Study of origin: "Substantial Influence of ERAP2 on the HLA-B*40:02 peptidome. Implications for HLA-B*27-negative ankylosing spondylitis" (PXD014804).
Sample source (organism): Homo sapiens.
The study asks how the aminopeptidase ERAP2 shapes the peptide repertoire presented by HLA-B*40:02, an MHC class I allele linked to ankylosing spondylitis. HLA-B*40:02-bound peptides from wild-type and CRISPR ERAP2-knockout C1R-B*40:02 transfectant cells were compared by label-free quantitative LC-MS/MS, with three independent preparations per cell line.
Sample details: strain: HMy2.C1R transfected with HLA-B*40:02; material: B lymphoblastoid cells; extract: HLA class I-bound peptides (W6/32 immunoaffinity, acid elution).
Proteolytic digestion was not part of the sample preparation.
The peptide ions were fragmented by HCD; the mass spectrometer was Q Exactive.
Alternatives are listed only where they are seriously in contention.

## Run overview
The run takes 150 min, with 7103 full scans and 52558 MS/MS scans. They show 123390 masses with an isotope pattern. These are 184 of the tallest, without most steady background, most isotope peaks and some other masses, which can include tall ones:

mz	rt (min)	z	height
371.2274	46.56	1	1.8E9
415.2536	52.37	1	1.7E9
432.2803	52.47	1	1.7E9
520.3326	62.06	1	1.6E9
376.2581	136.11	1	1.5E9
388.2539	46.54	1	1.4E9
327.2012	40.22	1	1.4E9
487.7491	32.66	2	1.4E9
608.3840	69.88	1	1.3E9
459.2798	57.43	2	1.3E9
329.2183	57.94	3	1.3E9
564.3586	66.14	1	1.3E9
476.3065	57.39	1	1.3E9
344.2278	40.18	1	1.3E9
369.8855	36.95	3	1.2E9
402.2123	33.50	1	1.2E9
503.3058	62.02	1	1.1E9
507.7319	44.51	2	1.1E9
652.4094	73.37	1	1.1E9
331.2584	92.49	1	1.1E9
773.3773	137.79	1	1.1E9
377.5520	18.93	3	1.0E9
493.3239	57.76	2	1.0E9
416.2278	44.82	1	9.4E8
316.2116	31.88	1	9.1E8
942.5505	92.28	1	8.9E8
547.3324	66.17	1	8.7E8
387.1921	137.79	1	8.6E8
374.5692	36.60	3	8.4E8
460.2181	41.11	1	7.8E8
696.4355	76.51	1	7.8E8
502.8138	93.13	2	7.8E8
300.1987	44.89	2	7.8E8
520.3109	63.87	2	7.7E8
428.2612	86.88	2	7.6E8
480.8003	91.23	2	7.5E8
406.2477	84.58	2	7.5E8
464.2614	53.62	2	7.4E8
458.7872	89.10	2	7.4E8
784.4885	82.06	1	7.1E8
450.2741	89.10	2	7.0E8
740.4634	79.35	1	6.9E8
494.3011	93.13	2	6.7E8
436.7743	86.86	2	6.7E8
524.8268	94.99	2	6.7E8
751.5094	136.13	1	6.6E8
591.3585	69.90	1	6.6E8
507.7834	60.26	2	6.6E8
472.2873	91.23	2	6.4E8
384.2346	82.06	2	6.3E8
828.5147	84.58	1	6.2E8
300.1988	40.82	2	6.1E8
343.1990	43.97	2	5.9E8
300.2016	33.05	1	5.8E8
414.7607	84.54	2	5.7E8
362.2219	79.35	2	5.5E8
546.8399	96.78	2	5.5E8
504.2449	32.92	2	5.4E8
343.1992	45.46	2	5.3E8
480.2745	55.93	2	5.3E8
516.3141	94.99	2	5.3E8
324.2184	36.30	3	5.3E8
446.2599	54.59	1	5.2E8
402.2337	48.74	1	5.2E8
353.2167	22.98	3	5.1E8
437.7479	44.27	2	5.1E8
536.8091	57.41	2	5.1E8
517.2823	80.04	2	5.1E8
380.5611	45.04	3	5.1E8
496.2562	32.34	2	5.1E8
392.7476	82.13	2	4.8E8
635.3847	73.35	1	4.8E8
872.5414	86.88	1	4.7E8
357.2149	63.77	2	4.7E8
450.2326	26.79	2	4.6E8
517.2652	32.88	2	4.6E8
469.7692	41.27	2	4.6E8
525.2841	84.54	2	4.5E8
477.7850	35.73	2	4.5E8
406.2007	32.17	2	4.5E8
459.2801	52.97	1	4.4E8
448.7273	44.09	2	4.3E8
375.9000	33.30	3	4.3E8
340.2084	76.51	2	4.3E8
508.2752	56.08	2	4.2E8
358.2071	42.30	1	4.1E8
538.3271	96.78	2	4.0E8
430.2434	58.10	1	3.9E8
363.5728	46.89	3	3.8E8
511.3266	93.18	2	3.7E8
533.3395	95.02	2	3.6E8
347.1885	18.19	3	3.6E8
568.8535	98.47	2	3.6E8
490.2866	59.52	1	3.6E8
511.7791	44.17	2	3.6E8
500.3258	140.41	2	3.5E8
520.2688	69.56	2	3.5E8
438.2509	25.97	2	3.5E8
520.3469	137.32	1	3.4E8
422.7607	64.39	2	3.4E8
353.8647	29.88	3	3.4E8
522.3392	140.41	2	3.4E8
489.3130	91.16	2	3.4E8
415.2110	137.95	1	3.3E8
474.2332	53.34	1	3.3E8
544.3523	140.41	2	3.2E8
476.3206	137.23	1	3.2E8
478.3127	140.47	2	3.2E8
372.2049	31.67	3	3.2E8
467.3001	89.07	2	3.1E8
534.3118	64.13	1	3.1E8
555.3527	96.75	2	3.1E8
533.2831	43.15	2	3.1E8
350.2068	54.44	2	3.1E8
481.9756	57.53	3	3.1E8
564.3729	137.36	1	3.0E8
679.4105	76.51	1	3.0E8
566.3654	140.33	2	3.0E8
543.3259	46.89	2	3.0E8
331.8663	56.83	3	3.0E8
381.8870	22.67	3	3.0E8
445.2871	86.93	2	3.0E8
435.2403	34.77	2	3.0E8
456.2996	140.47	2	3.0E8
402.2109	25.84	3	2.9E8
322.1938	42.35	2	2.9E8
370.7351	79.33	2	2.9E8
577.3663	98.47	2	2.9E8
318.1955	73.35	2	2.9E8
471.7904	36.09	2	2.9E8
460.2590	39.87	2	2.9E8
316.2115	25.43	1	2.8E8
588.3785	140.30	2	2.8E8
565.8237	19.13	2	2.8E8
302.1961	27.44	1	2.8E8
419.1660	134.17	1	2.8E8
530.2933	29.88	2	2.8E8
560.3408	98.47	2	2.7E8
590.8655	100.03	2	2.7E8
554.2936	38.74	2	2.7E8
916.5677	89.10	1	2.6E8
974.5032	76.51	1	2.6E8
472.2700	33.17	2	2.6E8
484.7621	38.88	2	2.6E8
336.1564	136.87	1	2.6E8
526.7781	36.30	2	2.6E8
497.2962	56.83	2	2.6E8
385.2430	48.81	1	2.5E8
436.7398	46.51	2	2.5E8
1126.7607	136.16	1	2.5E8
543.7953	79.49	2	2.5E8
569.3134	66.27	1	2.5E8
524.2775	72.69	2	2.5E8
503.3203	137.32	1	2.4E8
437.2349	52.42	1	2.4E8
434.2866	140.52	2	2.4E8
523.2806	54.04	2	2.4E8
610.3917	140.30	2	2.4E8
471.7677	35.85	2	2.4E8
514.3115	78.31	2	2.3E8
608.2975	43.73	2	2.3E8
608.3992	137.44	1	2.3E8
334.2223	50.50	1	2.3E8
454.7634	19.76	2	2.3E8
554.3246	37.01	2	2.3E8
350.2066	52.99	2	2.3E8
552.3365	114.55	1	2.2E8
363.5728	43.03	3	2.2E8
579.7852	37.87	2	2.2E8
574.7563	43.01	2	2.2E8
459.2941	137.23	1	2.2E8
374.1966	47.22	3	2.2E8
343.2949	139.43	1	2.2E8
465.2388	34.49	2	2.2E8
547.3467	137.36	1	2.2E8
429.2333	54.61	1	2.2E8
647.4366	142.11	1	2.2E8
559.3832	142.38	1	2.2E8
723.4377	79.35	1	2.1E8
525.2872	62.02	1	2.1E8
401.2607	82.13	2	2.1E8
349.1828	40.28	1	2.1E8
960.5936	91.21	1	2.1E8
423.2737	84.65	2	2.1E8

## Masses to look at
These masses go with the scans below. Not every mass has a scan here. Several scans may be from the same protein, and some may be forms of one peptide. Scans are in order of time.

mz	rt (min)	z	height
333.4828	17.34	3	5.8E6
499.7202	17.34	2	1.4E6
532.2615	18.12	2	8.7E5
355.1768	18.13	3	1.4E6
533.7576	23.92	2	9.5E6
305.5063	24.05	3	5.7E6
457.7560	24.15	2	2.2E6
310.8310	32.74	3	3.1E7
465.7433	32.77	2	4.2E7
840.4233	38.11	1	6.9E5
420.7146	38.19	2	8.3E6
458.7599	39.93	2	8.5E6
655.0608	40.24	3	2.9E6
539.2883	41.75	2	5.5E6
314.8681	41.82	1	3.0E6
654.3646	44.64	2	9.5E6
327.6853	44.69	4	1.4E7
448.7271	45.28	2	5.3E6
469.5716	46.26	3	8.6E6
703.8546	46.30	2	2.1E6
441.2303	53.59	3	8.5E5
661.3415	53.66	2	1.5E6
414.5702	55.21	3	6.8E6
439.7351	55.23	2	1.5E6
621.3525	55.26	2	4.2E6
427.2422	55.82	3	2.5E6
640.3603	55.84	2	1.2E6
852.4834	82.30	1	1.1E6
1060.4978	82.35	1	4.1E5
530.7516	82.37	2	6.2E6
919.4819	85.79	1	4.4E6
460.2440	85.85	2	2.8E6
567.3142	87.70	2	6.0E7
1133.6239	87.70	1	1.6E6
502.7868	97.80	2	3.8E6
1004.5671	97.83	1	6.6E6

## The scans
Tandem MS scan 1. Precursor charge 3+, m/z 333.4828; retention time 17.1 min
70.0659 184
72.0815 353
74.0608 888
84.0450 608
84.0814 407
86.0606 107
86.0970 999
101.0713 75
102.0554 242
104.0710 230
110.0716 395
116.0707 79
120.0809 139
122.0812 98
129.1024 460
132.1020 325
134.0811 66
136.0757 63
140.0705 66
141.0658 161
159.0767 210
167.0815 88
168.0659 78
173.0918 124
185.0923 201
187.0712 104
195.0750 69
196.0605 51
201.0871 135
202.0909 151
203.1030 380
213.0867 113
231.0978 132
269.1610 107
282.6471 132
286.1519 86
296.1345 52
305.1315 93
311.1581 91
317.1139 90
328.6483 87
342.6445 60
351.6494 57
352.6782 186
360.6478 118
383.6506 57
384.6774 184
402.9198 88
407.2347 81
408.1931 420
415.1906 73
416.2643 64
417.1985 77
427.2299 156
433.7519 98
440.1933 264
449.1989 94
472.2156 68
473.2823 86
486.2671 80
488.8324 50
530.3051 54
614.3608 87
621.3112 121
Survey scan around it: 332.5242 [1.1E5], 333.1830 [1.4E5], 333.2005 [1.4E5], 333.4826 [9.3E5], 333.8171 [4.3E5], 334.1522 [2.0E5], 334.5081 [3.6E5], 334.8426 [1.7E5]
Interpretation: TEM[+15.9949]GHGTHL
Match confidence: 99%
Alternative assignments: none found
Peak annotations:
y1 +L 132.1020
y2 +H 269.1610
y4 +GT 427.2299
y5++ +H 282.6471
y6 +G 621.3112
y6++ 311.1581
y7++ +M[+15.9949] 384.6774
y8++ +E 449.1989
b2 +TE 231.0978
y7-CH4SO++ 352.6782
y8-CH4SO++ 417.1985
y8-H2O++ 440.1933
b2-H2O 213.0867
a1 74.0608
a2 203.1030
internal HGT 296.1345
Imm-E-H2O 84.0450
Imm-L/I 86.0970
Imm-E 102.0554
Imm-H 110.0716

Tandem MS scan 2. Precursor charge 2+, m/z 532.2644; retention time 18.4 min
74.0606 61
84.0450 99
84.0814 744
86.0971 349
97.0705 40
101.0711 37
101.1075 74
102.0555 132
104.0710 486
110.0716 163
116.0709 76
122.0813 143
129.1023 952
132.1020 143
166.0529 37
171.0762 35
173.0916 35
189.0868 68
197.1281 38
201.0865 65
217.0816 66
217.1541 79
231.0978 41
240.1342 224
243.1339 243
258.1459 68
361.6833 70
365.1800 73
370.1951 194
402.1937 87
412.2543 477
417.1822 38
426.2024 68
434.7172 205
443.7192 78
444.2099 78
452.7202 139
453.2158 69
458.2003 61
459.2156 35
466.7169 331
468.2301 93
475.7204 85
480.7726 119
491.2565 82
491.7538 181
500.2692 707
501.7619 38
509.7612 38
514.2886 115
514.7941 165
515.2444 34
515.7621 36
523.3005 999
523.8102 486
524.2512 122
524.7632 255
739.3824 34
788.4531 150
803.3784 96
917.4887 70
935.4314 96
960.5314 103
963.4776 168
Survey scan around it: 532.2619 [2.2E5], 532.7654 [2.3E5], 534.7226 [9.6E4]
Interpretation: KERANGM[+15.9949]EL
Match confidence: 99%
Alternative assignments: none found
Peak annotations:
y1 +L 132.1020
y8 935.4314
b2 +KE 258.1459
b7 803.3784
b7++ 402.1937
b8++ +E 466.7169
y2-H2O 243.1339
y5-CH4SO 515.2444
y8-H2O++ 459.2156
b2-H2O 240.1342
b7-CH4SO 739.3824
b8-NH3++ 458.2003
a1 101.1075
Imm-E-H2O 84.0450
Imm-K-NH3 84.0814
Imm-L/I 86.0971
Imm-E 102.0555

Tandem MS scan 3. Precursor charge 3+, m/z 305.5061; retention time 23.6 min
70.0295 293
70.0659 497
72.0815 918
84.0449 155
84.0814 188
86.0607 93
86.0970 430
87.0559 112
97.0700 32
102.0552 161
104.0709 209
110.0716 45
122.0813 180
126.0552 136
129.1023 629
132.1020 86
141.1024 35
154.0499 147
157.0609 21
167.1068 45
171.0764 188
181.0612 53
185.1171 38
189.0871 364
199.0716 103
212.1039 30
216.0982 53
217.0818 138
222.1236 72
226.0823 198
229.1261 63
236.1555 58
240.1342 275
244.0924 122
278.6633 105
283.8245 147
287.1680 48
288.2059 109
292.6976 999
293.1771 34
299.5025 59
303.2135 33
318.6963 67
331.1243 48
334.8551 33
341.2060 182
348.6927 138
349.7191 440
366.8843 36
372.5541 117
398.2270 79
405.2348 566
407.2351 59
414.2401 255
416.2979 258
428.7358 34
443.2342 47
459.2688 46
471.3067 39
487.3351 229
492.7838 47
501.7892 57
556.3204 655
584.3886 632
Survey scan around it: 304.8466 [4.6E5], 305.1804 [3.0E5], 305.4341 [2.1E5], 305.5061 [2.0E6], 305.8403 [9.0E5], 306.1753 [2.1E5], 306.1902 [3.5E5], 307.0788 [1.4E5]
Interpretation: SENPAKRL
Match confidence: 99%
Alternative assignments: none found
Peak annotations:
y1 +L 132.1020
y2 +R 288.2059
y3 +K 416.2979
y4 +A 487.3351
y5 +P 584.3886
y5++ 292.6976
y6++ +N 349.7191
y7++ +E 414.2401
b2 +SE 217.0818
b3 +N 331.1243
y6-NH3++ 341.2060
y7-H2O++ 405.2348
b2-H2O 199.0716
a2 189.0871
prec-H2O+++ 299.5025
internal NP 212.1039
internal EN-CO 216.0982
internal EN-H2O 226.0823
internal EN 244.0924
Imm-P 70.0659
Imm-E-H2O 84.0449
Imm-K-NH3 84.0814
Imm-L/I 86.0970
Imm-N 87.0559
Imm-E 102.0552

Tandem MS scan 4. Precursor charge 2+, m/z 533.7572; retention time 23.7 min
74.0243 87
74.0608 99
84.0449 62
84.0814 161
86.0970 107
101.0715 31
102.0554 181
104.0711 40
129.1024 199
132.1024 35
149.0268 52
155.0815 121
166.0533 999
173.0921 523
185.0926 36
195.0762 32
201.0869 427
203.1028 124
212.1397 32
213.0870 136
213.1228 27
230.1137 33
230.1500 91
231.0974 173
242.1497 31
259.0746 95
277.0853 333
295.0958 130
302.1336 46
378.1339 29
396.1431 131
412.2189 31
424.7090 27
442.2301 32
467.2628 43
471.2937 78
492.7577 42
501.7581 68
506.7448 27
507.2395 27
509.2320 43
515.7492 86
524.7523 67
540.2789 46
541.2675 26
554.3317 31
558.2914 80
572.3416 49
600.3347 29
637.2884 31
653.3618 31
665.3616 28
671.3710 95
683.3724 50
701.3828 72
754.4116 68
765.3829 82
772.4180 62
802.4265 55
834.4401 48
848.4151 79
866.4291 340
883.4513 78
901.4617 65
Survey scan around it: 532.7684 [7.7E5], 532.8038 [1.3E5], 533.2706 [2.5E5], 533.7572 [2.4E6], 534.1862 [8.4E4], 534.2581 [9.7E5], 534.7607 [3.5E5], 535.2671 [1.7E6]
Interpretation: AETKQLTEM[+15.9949]
Match confidence: 99%
Alternative assignments: none found
Peak annotations:
y1 +M[+15.9949] 166.0533
y2 +E 295.0958
y3 +T 396.1431
y4 +L 509.2320
y5 +Q 637.2884
y6 +K 765.3829
y7 +T 866.4291
b2 +AE 201.0869
b3 +T 302.1336
b5 +KQ 558.2914
b6 +L 671.3710
b7 +T 772.4180
b8 +E 901.4617
y2-CH4SO 231.0974
y2-H2O 277.0853
y3-H2O 378.1339
y6-CH4SO 701.3828
y7-CH4SO 802.4265
y7-H2O 848.4151
y7-H2O++ 424.7090
b4-H2O 412.2189
b5-H2O 540.2789
b5-NH3 541.2675
b6-H2O 653.3618
b7-H2O 754.4116
b8-H2O 883.4513
b8-H2O++ 442.2301
a2 173.0921
prec-CH4SO++ 501.7581
prec-H2O++ 524.7523
internal TK-H2O 212.1397
internal TK 230.1500
internal QL 242.1497
internal TKQL 471.2937
Imm-T 74.0608
Imm-E-H2O 84.0449
Imm-K-NH3 84.0814
Imm-L/I 86.0970
Imm-Q 101.0715
Imm-E 102.0554

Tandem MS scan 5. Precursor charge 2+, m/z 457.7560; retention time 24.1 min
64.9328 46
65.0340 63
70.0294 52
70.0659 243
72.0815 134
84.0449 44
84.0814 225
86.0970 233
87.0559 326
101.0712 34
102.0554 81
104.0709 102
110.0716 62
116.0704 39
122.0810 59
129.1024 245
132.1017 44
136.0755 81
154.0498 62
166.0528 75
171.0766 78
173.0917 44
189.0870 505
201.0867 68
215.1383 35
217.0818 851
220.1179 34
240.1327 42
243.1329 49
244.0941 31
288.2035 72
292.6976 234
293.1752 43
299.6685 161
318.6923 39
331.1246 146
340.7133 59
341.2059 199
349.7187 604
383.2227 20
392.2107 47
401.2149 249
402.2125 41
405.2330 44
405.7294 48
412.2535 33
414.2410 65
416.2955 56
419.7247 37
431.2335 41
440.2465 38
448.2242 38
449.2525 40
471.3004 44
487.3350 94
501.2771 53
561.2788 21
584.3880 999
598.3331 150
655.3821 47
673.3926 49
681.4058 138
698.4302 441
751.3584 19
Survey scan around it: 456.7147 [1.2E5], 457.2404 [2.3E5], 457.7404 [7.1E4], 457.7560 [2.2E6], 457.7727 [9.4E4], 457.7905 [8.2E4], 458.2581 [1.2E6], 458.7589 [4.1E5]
Same neutral mass as scan 3, at another charge. The peaks in common include that scan's y1, y2, y3, y4, y5, y5++, y6++ and y7++.
Interpretation: SENPAKRL
Match confidence: 99%
Alternative assignments: none found
Peak annotations:
y1 +L 132.1017
y2 +R 288.2035
y3 +K 416.2955
y4 +A 487.3350
y5 +P 584.3880
y5++ 292.6976
y6 +N 698.4302
y6++ 349.7187
y7++ +E 414.2410
b2 +SE 217.0818
b3 +N 331.1246
b7++ 392.2107
y6-NH3 681.4058
y6-NH3++ 341.2059
y7-H2O++ 405.2330
y7-NH3++ 405.7294
a2 189.0870
internal EN 244.0941
Imm-P 70.0659
Imm-E-H2O 84.0449
Imm-K-NH3 84.0814
Imm-L/I 86.0970
Imm-N 87.0559
Imm-E 102.0554

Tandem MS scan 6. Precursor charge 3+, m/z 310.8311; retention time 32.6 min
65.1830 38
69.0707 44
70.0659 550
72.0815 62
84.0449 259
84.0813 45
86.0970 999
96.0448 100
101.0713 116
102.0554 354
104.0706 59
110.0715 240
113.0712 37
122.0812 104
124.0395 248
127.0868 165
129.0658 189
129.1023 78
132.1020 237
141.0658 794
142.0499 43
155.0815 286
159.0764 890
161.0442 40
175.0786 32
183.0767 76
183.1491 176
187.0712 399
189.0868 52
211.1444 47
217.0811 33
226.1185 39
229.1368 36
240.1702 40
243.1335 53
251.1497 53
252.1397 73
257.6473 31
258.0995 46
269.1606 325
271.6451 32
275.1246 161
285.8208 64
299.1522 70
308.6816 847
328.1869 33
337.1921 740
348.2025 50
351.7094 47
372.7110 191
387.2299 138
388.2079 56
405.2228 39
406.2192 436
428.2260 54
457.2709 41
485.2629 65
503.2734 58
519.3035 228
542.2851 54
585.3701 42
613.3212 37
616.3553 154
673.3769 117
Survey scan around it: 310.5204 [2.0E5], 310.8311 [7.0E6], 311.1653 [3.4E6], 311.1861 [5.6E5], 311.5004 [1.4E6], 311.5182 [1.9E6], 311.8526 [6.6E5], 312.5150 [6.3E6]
Interpretation: GEAGPIHHL
Match confidence: 99%
Alternative assignments: none found
Peak annotations:
y1 +L 132.1020
y2 +H 269.1606
y3 +H 406.2192
y4 +I 519.3035
y5 +P 616.3553
y5++ 308.6816
y6 +G 673.3769
y6++ 337.1921
y7++ +A 372.7110
b2 +GE 187.0712
y2-H2O 251.1497
y3-H2O 388.2079
y8-H2O++ 428.2260
a2 159.0764
internal AG-CO 101.0713
internal GP-CO 127.0868
internal AG 129.0658
internal GP 155.0815
internal PI-CO 183.1491
internal PI 211.1444
internal AGP 226.1185
internal HH 275.1246
internal PIH 348.2025
internal GPIH 405.2228
internal PIHH 485.2629
Imm-P 70.0659
Imm-E-H2O 84.0449
Imm-L/I 86.0970
Imm-E 102.0554
Imm-H 110.0715

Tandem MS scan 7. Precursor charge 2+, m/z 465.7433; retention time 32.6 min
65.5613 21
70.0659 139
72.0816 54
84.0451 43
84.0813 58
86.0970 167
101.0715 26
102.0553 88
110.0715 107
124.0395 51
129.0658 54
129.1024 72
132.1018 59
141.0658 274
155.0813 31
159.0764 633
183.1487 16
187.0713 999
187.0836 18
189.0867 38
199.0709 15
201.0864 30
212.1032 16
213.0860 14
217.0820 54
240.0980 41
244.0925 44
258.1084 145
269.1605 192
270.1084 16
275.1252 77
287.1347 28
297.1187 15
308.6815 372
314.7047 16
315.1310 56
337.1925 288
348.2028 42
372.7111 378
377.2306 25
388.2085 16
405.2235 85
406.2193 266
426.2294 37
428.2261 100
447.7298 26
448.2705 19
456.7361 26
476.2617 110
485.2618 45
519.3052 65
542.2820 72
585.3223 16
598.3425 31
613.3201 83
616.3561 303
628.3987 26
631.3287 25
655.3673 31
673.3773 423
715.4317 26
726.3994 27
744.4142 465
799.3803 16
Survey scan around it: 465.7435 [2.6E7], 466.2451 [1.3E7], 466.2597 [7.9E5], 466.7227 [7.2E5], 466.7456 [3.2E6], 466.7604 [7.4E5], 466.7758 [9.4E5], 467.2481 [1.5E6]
The same neutral mass as scan 6, in a different charge state and at about the same time. Recurring here: scan 6's y2, y3, y4, y5, y5++, y6, y6++ and y7++.
Interpretation: GEAGPIHHL
Match confidence: 99%
Alternative assignments: none found
Peak annotations:
y1 +L 132.1018
y2 +H 269.1605
y3 +H 406.2193
y4 +I 519.3052
y5 +P 616.3561
y5++ 308.6815
y6 +G 673.3773
y6++ 337.1925
y7 +A 744.4142
y7++ 372.7111
b2 +GE 187.0713
b3 +A 258.1084
b4 +G 315.1310
b8 799.3803
y3-H2O 388.2085
y8-H2O++ 428.2261
b3-H2O 240.0980
b4-H2O 297.1187
a2 159.0764
a4 287.1347
prec-H2O++ 456.7361
internal AG-CO 101.0715
internal AG 129.0658
internal GP 155.0813
internal EA 201.0864
internal HH 275.1252
internal PIH 348.2028
internal GPIH 405.2235
internal PIHH 485.2618
Imm-P 70.0659
Imm-E-H2O 84.0451
Imm-L/I 86.0970
Imm-E 102.0553
Imm-H 110.0715

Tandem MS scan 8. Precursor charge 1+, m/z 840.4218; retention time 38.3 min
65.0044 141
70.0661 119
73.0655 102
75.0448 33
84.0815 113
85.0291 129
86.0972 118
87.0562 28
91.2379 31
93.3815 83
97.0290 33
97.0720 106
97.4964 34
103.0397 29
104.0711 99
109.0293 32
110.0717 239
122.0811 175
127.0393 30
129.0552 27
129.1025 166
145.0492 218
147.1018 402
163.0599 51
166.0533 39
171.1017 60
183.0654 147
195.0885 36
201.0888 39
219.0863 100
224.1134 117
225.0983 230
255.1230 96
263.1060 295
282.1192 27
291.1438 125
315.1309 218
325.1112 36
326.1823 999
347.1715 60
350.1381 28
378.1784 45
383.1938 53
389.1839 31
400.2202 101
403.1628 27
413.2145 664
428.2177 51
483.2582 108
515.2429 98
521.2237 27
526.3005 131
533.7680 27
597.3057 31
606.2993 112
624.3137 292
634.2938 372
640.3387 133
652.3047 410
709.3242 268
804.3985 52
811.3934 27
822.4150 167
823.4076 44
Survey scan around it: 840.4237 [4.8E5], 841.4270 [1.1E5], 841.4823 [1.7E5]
Interpretation: AENISHGL
Match confidence: 99%
Alternative assignments: none found
Peak annotations:
y3 +HGL 326.1823
y4 +S 413.2145
y5 +I 526.3005
y6 +N 640.3387
b2 +AE 201.0888
b3 +N 315.1309
b4 +I 428.2177
b5 +S 515.2429
b6 +H 652.3047
b7 +G 709.3242
b6-H2O 634.2938
a4 400.2202
a6 624.3137
prec-H2O 822.4150
prec-NH3 823.4076
internal HG 195.0885
internal SH 225.0983
internal SHG 282.1192
Imm-L/I 86.0972
Imm-N 87.0562
Imm-H 110.0717

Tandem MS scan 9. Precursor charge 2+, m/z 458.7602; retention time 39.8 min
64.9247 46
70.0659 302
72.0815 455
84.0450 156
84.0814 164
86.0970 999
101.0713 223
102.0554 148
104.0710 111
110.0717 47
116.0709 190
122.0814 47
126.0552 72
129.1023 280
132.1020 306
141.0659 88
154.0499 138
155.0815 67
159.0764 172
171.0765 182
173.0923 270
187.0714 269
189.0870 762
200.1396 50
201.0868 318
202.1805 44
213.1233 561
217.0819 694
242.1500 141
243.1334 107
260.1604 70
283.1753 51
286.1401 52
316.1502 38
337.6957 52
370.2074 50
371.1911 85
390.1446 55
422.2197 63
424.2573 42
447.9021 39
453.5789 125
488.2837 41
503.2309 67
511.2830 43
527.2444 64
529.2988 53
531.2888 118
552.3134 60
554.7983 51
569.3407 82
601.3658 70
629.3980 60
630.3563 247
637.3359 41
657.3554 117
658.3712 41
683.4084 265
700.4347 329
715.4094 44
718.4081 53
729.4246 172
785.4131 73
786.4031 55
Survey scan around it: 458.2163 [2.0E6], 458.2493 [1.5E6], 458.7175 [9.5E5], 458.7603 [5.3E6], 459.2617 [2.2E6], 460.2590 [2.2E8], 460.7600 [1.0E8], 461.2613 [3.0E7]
Interpretation: SEAKIQQL
Match confidence: 99%
Alternative assignments: none found
Peak annotations:
y1 +L 132.1020
y2 +Q 260.1604
y5 +KIQ 629.3980
y6 +A 700.4347
b2 +SE 217.0819
b5 +AKI 529.2988
b6 +Q 657.3554
b7 +Q 785.4131
y2-H2O 242.1500
y2-NH3 243.1334
y3-H2O 370.2074
y3-NH3 371.1911
y6-NH3 683.4084
b5-H2O 511.2830
a2 189.0870
Imm-E-H2O 84.0450
Imm-K-NH3 84.0814
Imm-L/I 86.0970
Imm-Q 101.0713
Imm-E 102.0554

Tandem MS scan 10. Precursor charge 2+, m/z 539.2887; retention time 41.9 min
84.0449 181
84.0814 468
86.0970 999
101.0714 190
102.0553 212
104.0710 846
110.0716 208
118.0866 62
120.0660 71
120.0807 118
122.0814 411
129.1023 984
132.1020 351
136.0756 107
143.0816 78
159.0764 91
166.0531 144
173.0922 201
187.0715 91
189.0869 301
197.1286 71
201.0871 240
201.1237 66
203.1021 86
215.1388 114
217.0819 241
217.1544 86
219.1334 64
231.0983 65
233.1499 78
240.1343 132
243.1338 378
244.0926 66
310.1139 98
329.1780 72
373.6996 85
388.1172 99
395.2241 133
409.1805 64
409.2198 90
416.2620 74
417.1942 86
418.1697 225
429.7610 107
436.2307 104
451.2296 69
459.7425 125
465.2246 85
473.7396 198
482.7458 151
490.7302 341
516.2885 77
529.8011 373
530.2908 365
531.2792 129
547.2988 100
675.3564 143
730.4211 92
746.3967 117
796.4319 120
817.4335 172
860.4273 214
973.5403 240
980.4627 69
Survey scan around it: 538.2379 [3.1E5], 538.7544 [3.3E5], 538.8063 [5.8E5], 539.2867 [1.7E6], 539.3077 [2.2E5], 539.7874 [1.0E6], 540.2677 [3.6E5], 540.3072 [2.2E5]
Interpretation: RDFKQAAEL
Match confidence: 99%
Alternative assignments: none found
Peak annotations:
y1 +L 132.1020
y5 531.2792
b4 547.2988
b5 +Q 675.3564
b6 +A 746.3967
b6++ 373.6996
b7 +A 817.4335
b7++ 409.2198
b8++ +E 473.7396
y2-H2O 243.1338
b5-H2O++ 329.1780
b8-NH3++ 465.2246
Imm-E-H2O 84.0449
Imm-K-NH3 84.0814
Imm-L/I 86.0970
Imm-Q 101.0714
Imm-E 102.0553
Imm-F 120.0807

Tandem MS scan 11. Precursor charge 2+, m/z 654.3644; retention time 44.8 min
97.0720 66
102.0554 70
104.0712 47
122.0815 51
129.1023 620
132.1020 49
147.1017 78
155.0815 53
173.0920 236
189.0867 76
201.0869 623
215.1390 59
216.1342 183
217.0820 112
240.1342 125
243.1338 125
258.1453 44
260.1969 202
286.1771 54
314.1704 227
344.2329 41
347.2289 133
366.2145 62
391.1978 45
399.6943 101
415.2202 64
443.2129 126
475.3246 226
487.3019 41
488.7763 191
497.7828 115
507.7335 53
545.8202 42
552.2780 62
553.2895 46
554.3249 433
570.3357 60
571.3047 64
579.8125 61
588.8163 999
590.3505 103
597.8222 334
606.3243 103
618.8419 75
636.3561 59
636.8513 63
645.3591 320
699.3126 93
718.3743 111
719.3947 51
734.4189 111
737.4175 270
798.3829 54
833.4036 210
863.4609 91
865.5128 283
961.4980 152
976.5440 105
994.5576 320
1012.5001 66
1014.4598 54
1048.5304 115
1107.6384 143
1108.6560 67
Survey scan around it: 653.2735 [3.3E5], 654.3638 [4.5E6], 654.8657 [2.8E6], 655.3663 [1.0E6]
Interpretation: AEIEKFDKSKL
Match confidence: 99%
Alternative assignments: none found
Peak annotations:
y1 +L 132.1020
y2 +K 260.1969
y3 +S 347.2289
y4 +K 475.3246
y5 +D 590.3505
y6 +F 737.4175
y7 +K 865.5128
y8 +E 994.5576
y8++ 497.7828
y9 +I 1107.6384
y9++ 554.3249
y10++ +E 618.8419
b2 +AE 201.0869
b3 +I 314.1704
b4 +E 443.2129
b5 +K 571.3047
b6 +F 718.3743
b7 +D 833.4036
b8 +K 961.4980
b9 +S 1048.5304
b10++ +K 588.8163
y8-H2O 976.5440
y8-H2O++ 488.7763
b10-H2O++ 579.8125
a2 173.0920
a3 286.1771
a4 415.2202
prec-H2O++ 645.3591
internal EI-CO 215.1390
internal KS 216.1342
internal EK-H2O 240.1342
internal EI 243.1338
internal EK 258.1453
internal KFD 391.1978
Imm-E 102.0554

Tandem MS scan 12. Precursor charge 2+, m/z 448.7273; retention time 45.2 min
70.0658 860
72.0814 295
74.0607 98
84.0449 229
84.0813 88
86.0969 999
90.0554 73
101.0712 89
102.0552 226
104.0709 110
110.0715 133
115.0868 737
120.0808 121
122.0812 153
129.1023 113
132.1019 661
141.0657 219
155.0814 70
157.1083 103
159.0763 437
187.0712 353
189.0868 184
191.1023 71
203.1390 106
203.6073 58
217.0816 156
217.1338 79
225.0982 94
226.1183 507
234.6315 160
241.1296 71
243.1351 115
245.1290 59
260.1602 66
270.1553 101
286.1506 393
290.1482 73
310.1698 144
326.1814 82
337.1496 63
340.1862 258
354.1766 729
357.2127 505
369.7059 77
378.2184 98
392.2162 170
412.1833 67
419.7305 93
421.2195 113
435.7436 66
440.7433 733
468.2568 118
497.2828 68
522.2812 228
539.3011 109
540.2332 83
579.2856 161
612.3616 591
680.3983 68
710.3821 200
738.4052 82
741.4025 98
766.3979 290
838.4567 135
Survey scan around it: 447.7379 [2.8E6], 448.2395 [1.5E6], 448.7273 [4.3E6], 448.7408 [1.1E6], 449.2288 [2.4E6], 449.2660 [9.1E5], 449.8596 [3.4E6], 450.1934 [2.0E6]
Interpretation: GEPGAQPQL
Match confidence: 98%
Alternative assignments: none found
Peak annotations:
y1 +L 132.1019
y2 +Q 260.1602
y3 +P 357.2127
y7 710.3821
b2 +GE 187.0712
b5 +PGA 412.1833
y2-NH3 243.1351
y3-NH3 340.1862
a2 159.0763
internal PGA 226.1183
internal QPQ 354.1766
internal PGAQPQ 579.2856
Imm-P 70.0658
Imm-E-H2O 84.0449
Imm-L/I 86.0969
Imm-Q 101.0712
Imm-E 102.0552

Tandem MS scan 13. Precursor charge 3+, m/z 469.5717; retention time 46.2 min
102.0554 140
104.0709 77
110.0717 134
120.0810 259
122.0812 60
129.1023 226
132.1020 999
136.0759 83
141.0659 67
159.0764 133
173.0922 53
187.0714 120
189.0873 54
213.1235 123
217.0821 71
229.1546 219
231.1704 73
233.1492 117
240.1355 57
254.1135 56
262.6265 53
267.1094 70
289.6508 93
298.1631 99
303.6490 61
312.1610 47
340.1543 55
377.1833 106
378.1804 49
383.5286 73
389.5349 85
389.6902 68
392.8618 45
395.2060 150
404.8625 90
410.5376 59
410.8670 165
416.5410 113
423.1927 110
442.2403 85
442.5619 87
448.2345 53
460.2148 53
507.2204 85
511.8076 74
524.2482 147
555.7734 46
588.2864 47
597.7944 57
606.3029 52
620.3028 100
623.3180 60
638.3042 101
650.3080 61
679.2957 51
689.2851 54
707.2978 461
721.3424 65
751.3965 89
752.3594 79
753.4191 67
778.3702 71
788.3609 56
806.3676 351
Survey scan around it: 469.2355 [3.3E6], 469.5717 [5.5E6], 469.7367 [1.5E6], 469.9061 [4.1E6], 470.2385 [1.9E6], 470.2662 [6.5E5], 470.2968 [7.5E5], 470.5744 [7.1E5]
Interpretation: KEHEVEKM[+15.9949]FTL
Match confidence: 99%
Alternative assignments: none found
Peak annotations:
y1 +L 132.1020
y2 +T 233.1492
y7++ 442.2403
b3 +KEH 395.2060
b4 +E 524.2482
b4++ 262.6265
b5 +V 623.3180
b5++ 312.1610
b6 +E 752.3594
b10++ 638.3042
b2-H2O 240.1355
b3-NH3 378.1804
b4-NH3 507.2204
b4-NH3++ 254.1135
b5-NH3++ 303.6490
Imm-E 102.0554
Imm-H 110.0717
Imm-F 120.0810

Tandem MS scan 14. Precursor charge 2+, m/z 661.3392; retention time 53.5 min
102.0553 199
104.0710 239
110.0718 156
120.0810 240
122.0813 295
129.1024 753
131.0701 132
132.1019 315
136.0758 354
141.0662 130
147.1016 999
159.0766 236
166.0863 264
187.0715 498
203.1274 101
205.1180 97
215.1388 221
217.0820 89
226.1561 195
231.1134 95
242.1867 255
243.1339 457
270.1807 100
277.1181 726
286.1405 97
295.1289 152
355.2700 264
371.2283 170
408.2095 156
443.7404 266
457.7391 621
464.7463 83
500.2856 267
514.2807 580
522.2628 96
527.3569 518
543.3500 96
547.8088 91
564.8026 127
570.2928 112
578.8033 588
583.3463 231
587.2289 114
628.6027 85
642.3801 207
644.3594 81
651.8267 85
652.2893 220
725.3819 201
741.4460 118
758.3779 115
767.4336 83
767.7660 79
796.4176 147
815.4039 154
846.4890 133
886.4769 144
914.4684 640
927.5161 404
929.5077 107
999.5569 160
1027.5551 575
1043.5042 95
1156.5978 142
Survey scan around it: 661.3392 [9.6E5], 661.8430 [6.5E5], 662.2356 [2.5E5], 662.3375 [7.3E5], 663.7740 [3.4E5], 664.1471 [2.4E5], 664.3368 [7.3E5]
Interpretation: KERTNEGVIEF
Match confidence: 99%
Alternative assignments: none found
Peak annotations:
y1 +F 166.0863
y2 +E 295.1289
y3 +I 408.2095
b6 758.3779
b7 +G 815.4039
b8 +V 914.4684
b8++ 457.7391
b9 +I 1027.5551
b9++ 514.2807
b10 +E 1156.5978
b10++ 578.8033
y2-H2O 277.1181
b10-NH3++ 570.2928
a8 886.4769
a9 999.5569
internal GVI 270.1807
internal EGV 286.1405
Imm-E 102.0553
Imm-F 120.0810

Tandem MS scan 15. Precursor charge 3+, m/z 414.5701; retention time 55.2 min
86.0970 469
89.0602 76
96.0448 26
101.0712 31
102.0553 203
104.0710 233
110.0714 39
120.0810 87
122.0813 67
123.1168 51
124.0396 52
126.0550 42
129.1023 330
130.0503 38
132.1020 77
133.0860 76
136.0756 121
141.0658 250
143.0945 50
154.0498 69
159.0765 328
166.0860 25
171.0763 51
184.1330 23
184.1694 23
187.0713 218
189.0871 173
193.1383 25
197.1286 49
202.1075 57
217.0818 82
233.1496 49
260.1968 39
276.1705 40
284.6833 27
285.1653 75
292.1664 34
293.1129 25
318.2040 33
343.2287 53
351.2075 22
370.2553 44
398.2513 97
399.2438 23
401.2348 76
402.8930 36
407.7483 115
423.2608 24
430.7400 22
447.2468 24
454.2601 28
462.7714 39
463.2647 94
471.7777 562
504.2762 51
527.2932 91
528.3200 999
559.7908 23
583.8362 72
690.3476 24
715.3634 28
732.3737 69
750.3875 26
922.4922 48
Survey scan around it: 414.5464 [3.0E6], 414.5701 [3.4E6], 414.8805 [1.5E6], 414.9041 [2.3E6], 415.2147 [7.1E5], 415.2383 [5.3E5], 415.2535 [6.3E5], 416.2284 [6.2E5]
Interpretation: GELQERIQRL
Match confidence: 99%
Alternative assignments: none found
Peak annotations:
y1 +L 132.1020
y5++ 343.2287
y6++ +E 407.7483
y7++ +Q 471.7777
y8++ +L 528.3200
b2 +GE 187.0713
y3-H2O 398.2513
y7-H2O++ 462.7714
y7-NH3++ 463.2647
y9-H2O++ 583.8362
a2 159.0765
internal QR 285.1653
internal LQER 527.2932
Imm-L/I 86.0970
Imm-Q 101.0712
Imm-E 102.0553

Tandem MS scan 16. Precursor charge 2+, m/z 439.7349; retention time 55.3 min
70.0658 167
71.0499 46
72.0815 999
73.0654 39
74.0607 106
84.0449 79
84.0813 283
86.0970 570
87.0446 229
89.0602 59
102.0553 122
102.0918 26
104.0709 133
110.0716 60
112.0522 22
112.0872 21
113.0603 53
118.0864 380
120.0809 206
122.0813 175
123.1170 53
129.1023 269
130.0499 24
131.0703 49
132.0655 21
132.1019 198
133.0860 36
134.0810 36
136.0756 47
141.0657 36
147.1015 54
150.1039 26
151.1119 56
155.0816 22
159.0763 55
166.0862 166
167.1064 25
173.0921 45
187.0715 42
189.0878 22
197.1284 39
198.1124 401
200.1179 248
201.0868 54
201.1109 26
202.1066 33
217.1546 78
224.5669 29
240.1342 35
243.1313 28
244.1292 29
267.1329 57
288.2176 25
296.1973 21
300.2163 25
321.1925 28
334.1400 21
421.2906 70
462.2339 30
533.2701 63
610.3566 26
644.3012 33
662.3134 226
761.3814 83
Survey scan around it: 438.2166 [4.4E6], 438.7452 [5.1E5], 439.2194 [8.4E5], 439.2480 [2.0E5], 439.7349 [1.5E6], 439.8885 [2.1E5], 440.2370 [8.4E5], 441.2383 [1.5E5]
Interpretation: KDFAAEVV
Match confidence: 95%
Alternative assignments: none found
Peak annotations:
y1 +V 118.0864
y2 +V 217.1546
b2 +KD 244.1292
b4 +FA 462.2339
b5 +A 533.2701
b6 +E 662.3134
b7 +V 761.3814
b6-H2O 644.3012
internal DFA 334.1400
Imm-V 72.0815
Imm-E-H2O 84.0449
Imm-K-NH3 84.0813
Imm-E 102.0553
Imm-F 120.0809

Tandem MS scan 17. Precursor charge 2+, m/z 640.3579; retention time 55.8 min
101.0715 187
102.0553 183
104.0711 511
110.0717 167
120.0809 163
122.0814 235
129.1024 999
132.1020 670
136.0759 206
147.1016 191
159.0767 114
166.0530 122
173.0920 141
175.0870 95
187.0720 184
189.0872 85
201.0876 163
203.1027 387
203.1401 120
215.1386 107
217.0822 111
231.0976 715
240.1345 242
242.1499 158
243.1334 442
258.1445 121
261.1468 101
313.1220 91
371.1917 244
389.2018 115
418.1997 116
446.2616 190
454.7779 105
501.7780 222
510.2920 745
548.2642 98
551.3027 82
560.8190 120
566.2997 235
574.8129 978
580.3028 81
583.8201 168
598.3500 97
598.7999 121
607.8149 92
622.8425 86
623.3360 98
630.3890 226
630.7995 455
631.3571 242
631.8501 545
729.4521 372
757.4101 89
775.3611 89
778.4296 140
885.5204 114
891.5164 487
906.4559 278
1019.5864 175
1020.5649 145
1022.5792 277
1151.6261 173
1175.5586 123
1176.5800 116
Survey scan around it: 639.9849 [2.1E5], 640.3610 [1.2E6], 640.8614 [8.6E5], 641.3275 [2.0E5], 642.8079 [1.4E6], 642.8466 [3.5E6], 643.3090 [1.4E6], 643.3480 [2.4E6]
Interpretation: KEHRNLLQEL
Match confidence: 99%
Alternative assignments: none found
Peak annotations:
y1 +L 132.1020
y2 +E 261.1468
y3 +Q 389.2018
y7 885.5204
y8 +H 1022.5792
y9 +E 1151.6261
b2 +KE 258.1445
b4 +HR 551.3027
b6 +NL 778.4296
b7 +L 891.5164
b7++ 446.2616
b8 +Q 1019.5864
b8++ 510.2920
b9++ +E 574.8129
y2-H2O 243.1334
y3-H2O 371.1917
y5-NH3 598.3500
b2-H2O 240.1345
b8-NH3++ 501.7780
b9-NH3++ 566.2997
prec-H2O++ 631.3571
prec-NH3++ 631.8501
internal LQ 242.1499
Imm-Q 101.0715
Imm-E 102.0553
Imm-H 110.0717

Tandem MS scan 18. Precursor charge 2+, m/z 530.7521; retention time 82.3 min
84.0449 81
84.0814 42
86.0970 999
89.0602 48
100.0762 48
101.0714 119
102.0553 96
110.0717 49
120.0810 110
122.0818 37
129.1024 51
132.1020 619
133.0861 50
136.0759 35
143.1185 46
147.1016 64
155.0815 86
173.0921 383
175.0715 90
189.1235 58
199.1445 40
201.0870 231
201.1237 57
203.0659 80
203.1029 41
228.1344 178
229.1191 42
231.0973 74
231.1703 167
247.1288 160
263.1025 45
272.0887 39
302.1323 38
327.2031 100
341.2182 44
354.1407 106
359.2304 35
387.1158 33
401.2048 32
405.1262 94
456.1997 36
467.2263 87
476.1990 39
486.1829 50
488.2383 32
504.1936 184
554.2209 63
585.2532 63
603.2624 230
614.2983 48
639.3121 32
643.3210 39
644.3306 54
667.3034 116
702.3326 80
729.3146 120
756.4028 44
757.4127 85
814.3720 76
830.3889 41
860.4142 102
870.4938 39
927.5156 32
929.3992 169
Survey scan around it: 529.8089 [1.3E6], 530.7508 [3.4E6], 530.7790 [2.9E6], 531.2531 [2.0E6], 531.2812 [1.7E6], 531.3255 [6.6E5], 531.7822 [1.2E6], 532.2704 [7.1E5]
Interpretation: AETDHLFDL
Match confidence: 99%
Alternative assignments: none found
Peak annotations:
y1 +L 132.1020
y2 +D 247.1288
y7 860.4142
b2 +AE 201.0870
b3 +T 302.1323
b5 +DH 554.2209
b6 +L 667.3034
b7 +F 814.3720
b8 +D 929.3992
y2-H2O 229.1191
b8-H2O++ 456.1997
a2 173.0921
a6 639.3121
internal ET-CO 203.1029
internal ET 231.0973
internal FD 263.1025
internal TDH 354.1407
internal TDHL 467.2263
Imm-E-H2O 84.0449
Imm-L/I 86.0970
Imm-E 102.0553
Imm-H 110.0717
Imm-F 120.0810

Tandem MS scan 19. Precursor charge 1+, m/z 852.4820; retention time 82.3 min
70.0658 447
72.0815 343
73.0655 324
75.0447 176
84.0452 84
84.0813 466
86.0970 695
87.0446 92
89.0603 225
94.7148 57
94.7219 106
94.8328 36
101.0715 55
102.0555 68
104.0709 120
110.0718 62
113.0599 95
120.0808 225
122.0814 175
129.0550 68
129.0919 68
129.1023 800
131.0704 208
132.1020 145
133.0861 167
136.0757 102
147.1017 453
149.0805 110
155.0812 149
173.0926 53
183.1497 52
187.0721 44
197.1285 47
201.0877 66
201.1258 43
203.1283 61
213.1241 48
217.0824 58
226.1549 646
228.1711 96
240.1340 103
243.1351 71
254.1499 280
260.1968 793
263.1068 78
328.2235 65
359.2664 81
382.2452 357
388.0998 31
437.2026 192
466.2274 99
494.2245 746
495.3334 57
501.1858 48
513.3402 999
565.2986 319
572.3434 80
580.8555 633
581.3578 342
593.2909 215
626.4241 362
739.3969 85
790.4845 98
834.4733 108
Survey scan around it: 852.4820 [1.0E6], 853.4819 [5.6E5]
Interpretation: [-17.0265]-QDLPGVKL
Match confidence: 99%
Alternative assignments: none found
Peak annotations:
y1 +L 132.1020
y2 +K 260.1968
y3 +V 359.2664
y5 +PG 513.3402
y6 +L 626.4241
b4 437.2026
b5 +G 494.2245
b6 +V 593.2909
a1 84.0452
a5 466.2274
a6 565.2986
prec-H2O 834.4733
internal PGV 254.1499
internal PGVK 382.2452
Imm-P 70.0658
Imm-V 72.0815
Imm-K-NH3 84.0813
Imm-L/I 86.0970
Imm-Q 101.0715

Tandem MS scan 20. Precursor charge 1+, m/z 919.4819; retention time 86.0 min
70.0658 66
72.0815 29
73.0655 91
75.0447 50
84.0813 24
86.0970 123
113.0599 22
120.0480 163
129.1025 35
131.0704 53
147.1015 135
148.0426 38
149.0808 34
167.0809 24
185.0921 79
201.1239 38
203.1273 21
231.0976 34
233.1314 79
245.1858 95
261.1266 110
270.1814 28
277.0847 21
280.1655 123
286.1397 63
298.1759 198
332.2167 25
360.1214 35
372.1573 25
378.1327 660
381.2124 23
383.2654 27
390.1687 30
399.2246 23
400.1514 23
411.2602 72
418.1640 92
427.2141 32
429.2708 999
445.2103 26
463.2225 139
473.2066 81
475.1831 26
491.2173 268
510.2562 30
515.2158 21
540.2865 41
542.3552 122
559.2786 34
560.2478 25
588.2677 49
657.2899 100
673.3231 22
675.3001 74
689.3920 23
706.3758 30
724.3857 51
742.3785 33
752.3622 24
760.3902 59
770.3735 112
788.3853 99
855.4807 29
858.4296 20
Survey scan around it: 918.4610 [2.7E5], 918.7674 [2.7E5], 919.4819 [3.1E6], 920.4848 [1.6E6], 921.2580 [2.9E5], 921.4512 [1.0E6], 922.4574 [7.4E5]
Interpretation: TEM[+15.9949]LPSIL
Match confidence: 99%
Alternative assignments: none found
Peak annotations:
y2 +IL 245.1858
y3 +S 332.2167
y4 +P 429.2708
y5 +L 542.3552
y6 +M[+15.9949] 689.3920
b2 +TE 231.0976
b3 +M[+15.9949] 378.1327
b4 +L 491.2173
b5 +P 588.2677
b6 +S 675.3001
b7 +I 788.3853
y4-H2O 411.2602
b4-H2O 473.2066
b6-H2O 657.2899
b7-CH4SO 724.3857
b7-H2O 770.3735
a4 463.2225
a7 760.3902
prec-CH4SO 855.4807
internal PS-H2O 167.0809
internal PS 185.0921
internal SI 201.1239
internal M[+15.9949]L-CO 233.1314
internal M[+15.9949]L 261.1266
internal EM[+15.9949] 277.0847
internal LPS-H2O 280.1655
internal LPS 298.1759
internal EM[+15.9949]L-H2O 372.1573
internal EM[+15.9949]L 390.1687
internal M[+15.9949]LPS 445.2103
Imm-P 70.0658
Imm-L/I 86.0970

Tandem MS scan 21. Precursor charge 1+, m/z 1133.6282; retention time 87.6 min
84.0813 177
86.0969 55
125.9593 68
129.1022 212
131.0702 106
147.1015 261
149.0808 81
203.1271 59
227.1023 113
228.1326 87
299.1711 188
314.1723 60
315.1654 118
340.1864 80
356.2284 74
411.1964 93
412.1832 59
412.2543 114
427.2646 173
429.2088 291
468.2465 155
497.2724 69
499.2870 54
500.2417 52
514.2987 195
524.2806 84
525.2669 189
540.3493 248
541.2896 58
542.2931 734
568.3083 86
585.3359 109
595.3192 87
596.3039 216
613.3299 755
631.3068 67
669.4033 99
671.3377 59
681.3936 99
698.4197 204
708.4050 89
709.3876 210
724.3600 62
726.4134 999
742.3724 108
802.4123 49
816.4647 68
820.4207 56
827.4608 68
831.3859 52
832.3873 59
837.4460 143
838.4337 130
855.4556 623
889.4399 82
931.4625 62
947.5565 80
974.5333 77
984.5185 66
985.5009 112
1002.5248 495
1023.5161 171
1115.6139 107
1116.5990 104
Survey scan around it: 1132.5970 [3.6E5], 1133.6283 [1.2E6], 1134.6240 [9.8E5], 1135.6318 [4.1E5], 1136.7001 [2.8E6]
Interpretation: GEKNIAIEFL
Match confidence: 90%
Alternative assignments: none found
Peak annotations:
y8 947.5565
b3 +GEK 315.1654
b4 +N 429.2088
b5 +I 542.2931
b6 +A 613.3299
b7 +I 726.4134
b8 +E 855.4556
b9 +F 1002.5248
b5-H2O 524.2806
b5-NH3 525.2669
b6-H2O 595.3192
b6-NH3 596.3039
b7-H2O 708.4050
b7-NH3 709.3876
b8-H2O 837.4460
b8-NH3 838.4337
b9-H2O 984.5185
b9-NH3 985.5009
a5 514.2987
a6 585.3359
a7 698.4197
a8 827.4608
a9 974.5333
prec-H2O 1115.6139
prec-NH3 1116.5990
internal NI 228.1326
internal NIA 299.1711
internal AIE 314.1723
internal KNI 356.2284
internal NIAI 412.2543
internal KNIA 427.2646
Imm-K-NH3 84.0813
Imm-L/I 86.0969

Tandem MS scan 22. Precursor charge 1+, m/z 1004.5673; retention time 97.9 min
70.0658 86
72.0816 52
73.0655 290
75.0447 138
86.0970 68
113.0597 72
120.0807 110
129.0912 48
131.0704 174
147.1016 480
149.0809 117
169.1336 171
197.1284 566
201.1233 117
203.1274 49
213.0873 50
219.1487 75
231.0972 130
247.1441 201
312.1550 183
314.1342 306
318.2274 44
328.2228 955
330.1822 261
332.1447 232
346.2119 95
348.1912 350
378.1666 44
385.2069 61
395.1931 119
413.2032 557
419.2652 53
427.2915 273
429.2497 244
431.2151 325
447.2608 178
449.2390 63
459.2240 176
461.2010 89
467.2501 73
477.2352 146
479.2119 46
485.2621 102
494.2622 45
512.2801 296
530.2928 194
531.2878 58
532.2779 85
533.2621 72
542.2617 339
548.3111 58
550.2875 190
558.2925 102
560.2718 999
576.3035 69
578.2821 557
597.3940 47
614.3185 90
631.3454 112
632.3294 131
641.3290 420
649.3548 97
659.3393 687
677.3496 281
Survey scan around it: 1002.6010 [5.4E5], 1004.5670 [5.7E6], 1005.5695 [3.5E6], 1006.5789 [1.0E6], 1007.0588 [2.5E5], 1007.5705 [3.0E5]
Interpretation: TETVFVPVI
Match confidence: 99%
Alternative assignments: none found
Peak annotations:
y3 +PVI 328.2228
y4 +V 427.2915
b2 +TE 231.0972
b3 +T 332.1447
b4 +V 431.2151
b5 +F 578.2821
b6 +V 677.3496
b4-H2O 413.2032
b5-H2O 560.2718
b6-H2O 659.3393
a5 550.2875
a6 649.3548
internal VP-CO 169.1336
internal VP 197.1284
internal TV 201.1233
internal VF-CO 219.1487
internal VF 247.1441
internal TVF-H2O 330.1822
internal VFV 346.2119
internal TVF 348.1912
internal TVFV 447.2608
internal ETVF 477.2352
Imm-P 70.0658
Imm-V 72.0816
Imm-L/I 86.0970
Imm-F 120.0807

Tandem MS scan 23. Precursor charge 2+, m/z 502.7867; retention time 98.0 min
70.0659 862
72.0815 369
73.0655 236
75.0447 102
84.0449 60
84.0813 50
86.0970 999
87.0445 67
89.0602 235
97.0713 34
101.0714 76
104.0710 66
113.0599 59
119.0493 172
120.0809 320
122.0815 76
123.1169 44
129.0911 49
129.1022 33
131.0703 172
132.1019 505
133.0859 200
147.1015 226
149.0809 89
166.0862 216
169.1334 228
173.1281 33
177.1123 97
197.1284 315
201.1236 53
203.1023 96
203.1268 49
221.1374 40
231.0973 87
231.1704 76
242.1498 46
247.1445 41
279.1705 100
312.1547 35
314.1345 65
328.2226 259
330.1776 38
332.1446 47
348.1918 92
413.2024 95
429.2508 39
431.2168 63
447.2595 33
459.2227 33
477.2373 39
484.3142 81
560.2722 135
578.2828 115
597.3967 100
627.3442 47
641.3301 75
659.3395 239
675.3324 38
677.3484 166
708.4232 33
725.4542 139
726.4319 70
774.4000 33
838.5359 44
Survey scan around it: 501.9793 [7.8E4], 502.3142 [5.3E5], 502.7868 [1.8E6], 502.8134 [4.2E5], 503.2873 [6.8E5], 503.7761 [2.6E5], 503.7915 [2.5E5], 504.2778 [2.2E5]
The same neutral mass as scan 22, in a different charge state and at about the same time. The peaks in common include scan 22's b2, b3, b4, b5, b6 and y3.
Interpretation: TETVFVPVI
Match confidence: 99%
Alternative assignments: none found
Peak annotations:
y1 +I 132.1019
y2 +V 231.1704
y3 +P 328.2226
b2 +TE 231.0973
b3 +T 332.1446
b4 +V 431.2168
b5 +F 578.2828
b6 +V 677.3484
b7 +P 774.4000
b3-H2O 314.1345
b4-H2O 413.2024
b5-H2O 560.2722
b6-H2O 659.3395
a2 203.1023
internal VP-CO 169.1334
internal TV-CO 173.1281
internal VP 197.1284
internal TV 201.1236
internal VF 247.1445
internal TVF 348.1918
internal TVFV 447.2595
internal ETVF 477.2373
Imm-P 70.0659
Imm-V 72.0815
Imm-E-H2O 84.0449
Imm-L/I 86.0970
Imm-F 120.0809

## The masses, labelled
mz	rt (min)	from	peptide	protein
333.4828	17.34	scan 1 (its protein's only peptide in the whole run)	TEM[+15.9949]GHGTHL	ACOX1 (rests on one peptide)
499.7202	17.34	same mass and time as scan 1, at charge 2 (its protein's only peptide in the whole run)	TEM[+15.9949]GHGTHL	ACOX1 (rests on one peptide)
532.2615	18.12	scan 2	KERANGM[+15.9949]EL	TRA2B
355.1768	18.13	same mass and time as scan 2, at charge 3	KERANGM[+15.9949]EL	TRA2B
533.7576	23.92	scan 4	AETKQLTEM[+15.9949]	BTF3
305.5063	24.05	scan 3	SENPAKRL	BUD23
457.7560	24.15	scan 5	SENPAKRL	BUD23
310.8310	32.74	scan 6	GEAGPIHHL	AMPD2
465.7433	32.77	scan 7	GEAGPIHHL	AMPD2
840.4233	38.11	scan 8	AENISHGL	AMPD2
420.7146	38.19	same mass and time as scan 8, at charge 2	AENISHGL	AMPD2
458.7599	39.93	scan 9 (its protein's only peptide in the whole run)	SEAKIQQL	GIT2 (rests on one peptide)
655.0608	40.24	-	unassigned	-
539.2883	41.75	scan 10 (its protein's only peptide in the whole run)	RDFKQAAEL	PSMD6 (rests on one peptide)
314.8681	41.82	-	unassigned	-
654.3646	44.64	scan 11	AEIEKFDKSKL	TMSB4X (or a close relative)
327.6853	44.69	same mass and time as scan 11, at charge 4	AEIEKFDKSKL	TMSB4X (or a close relative)
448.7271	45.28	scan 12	GEPGAQPQL	AAAS
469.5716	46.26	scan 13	KEHEVEKM[+15.9949]FTL	VPS33A
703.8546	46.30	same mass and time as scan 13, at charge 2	KEHEVEKM[+15.9949]FTL	VPS33A
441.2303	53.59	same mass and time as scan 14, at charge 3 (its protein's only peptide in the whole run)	KERTNEGVIEF	SRSF6 (rests on one peptide)
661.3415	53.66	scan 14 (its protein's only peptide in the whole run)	KERTNEGVIEF	SRSF6 (rests on one peptide)
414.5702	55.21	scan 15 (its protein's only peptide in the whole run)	GELQERIQRL	BRMS1 (rests on one peptide)
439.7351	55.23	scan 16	KDFAAEVV	YARS1
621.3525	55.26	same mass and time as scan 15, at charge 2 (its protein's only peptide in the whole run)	GELQERIQRL	BRMS1 (rests on one peptide)
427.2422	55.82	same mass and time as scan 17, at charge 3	KEHRNLLQEL	SMC4
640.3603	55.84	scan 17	KEHRNLLQEL	SMC4
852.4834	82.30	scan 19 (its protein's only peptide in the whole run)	[-17.0265]-QDLPGVKL	MRPS12 (rests on one peptide)
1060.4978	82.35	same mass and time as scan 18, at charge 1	AETDHLFDL	DMAP1
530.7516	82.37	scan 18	AETDHLFDL	DMAP1
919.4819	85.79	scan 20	TEM[+15.9949]LPSIL	BTF3
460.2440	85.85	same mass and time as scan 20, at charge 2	TEM[+15.9949]LPSIL	BTF3
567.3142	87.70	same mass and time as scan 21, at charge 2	GEKNIAIEFL	SMC4
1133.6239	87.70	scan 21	GEKNIAIEFL	SMC4
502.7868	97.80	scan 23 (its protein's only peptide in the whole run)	TETVFVPVI	SEC24C (rests on one peptide)
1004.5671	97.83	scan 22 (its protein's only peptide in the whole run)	TETVFVPVI	SEC24C (rests on one peptide)

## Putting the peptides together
- Scans 4 and 20: 2 peptides of Transcription factor BTF3 (BTF3, P20290). These scans cover residues 138-151 of its 206 residues.
- Scans 6, 7 and 8: 2 peptides of AMP deaminase 2 (AMPD2, Q01433). These scans cover residues 635-643 and 650-657 of its 825 residues.
- Scans 17 and 21: 2 peptides of Structural maintenance of chromosomes protein 4 (SMC4, Q9NTJ3). These scans cover residues 300-309 and 988-997 of its 1288 residues.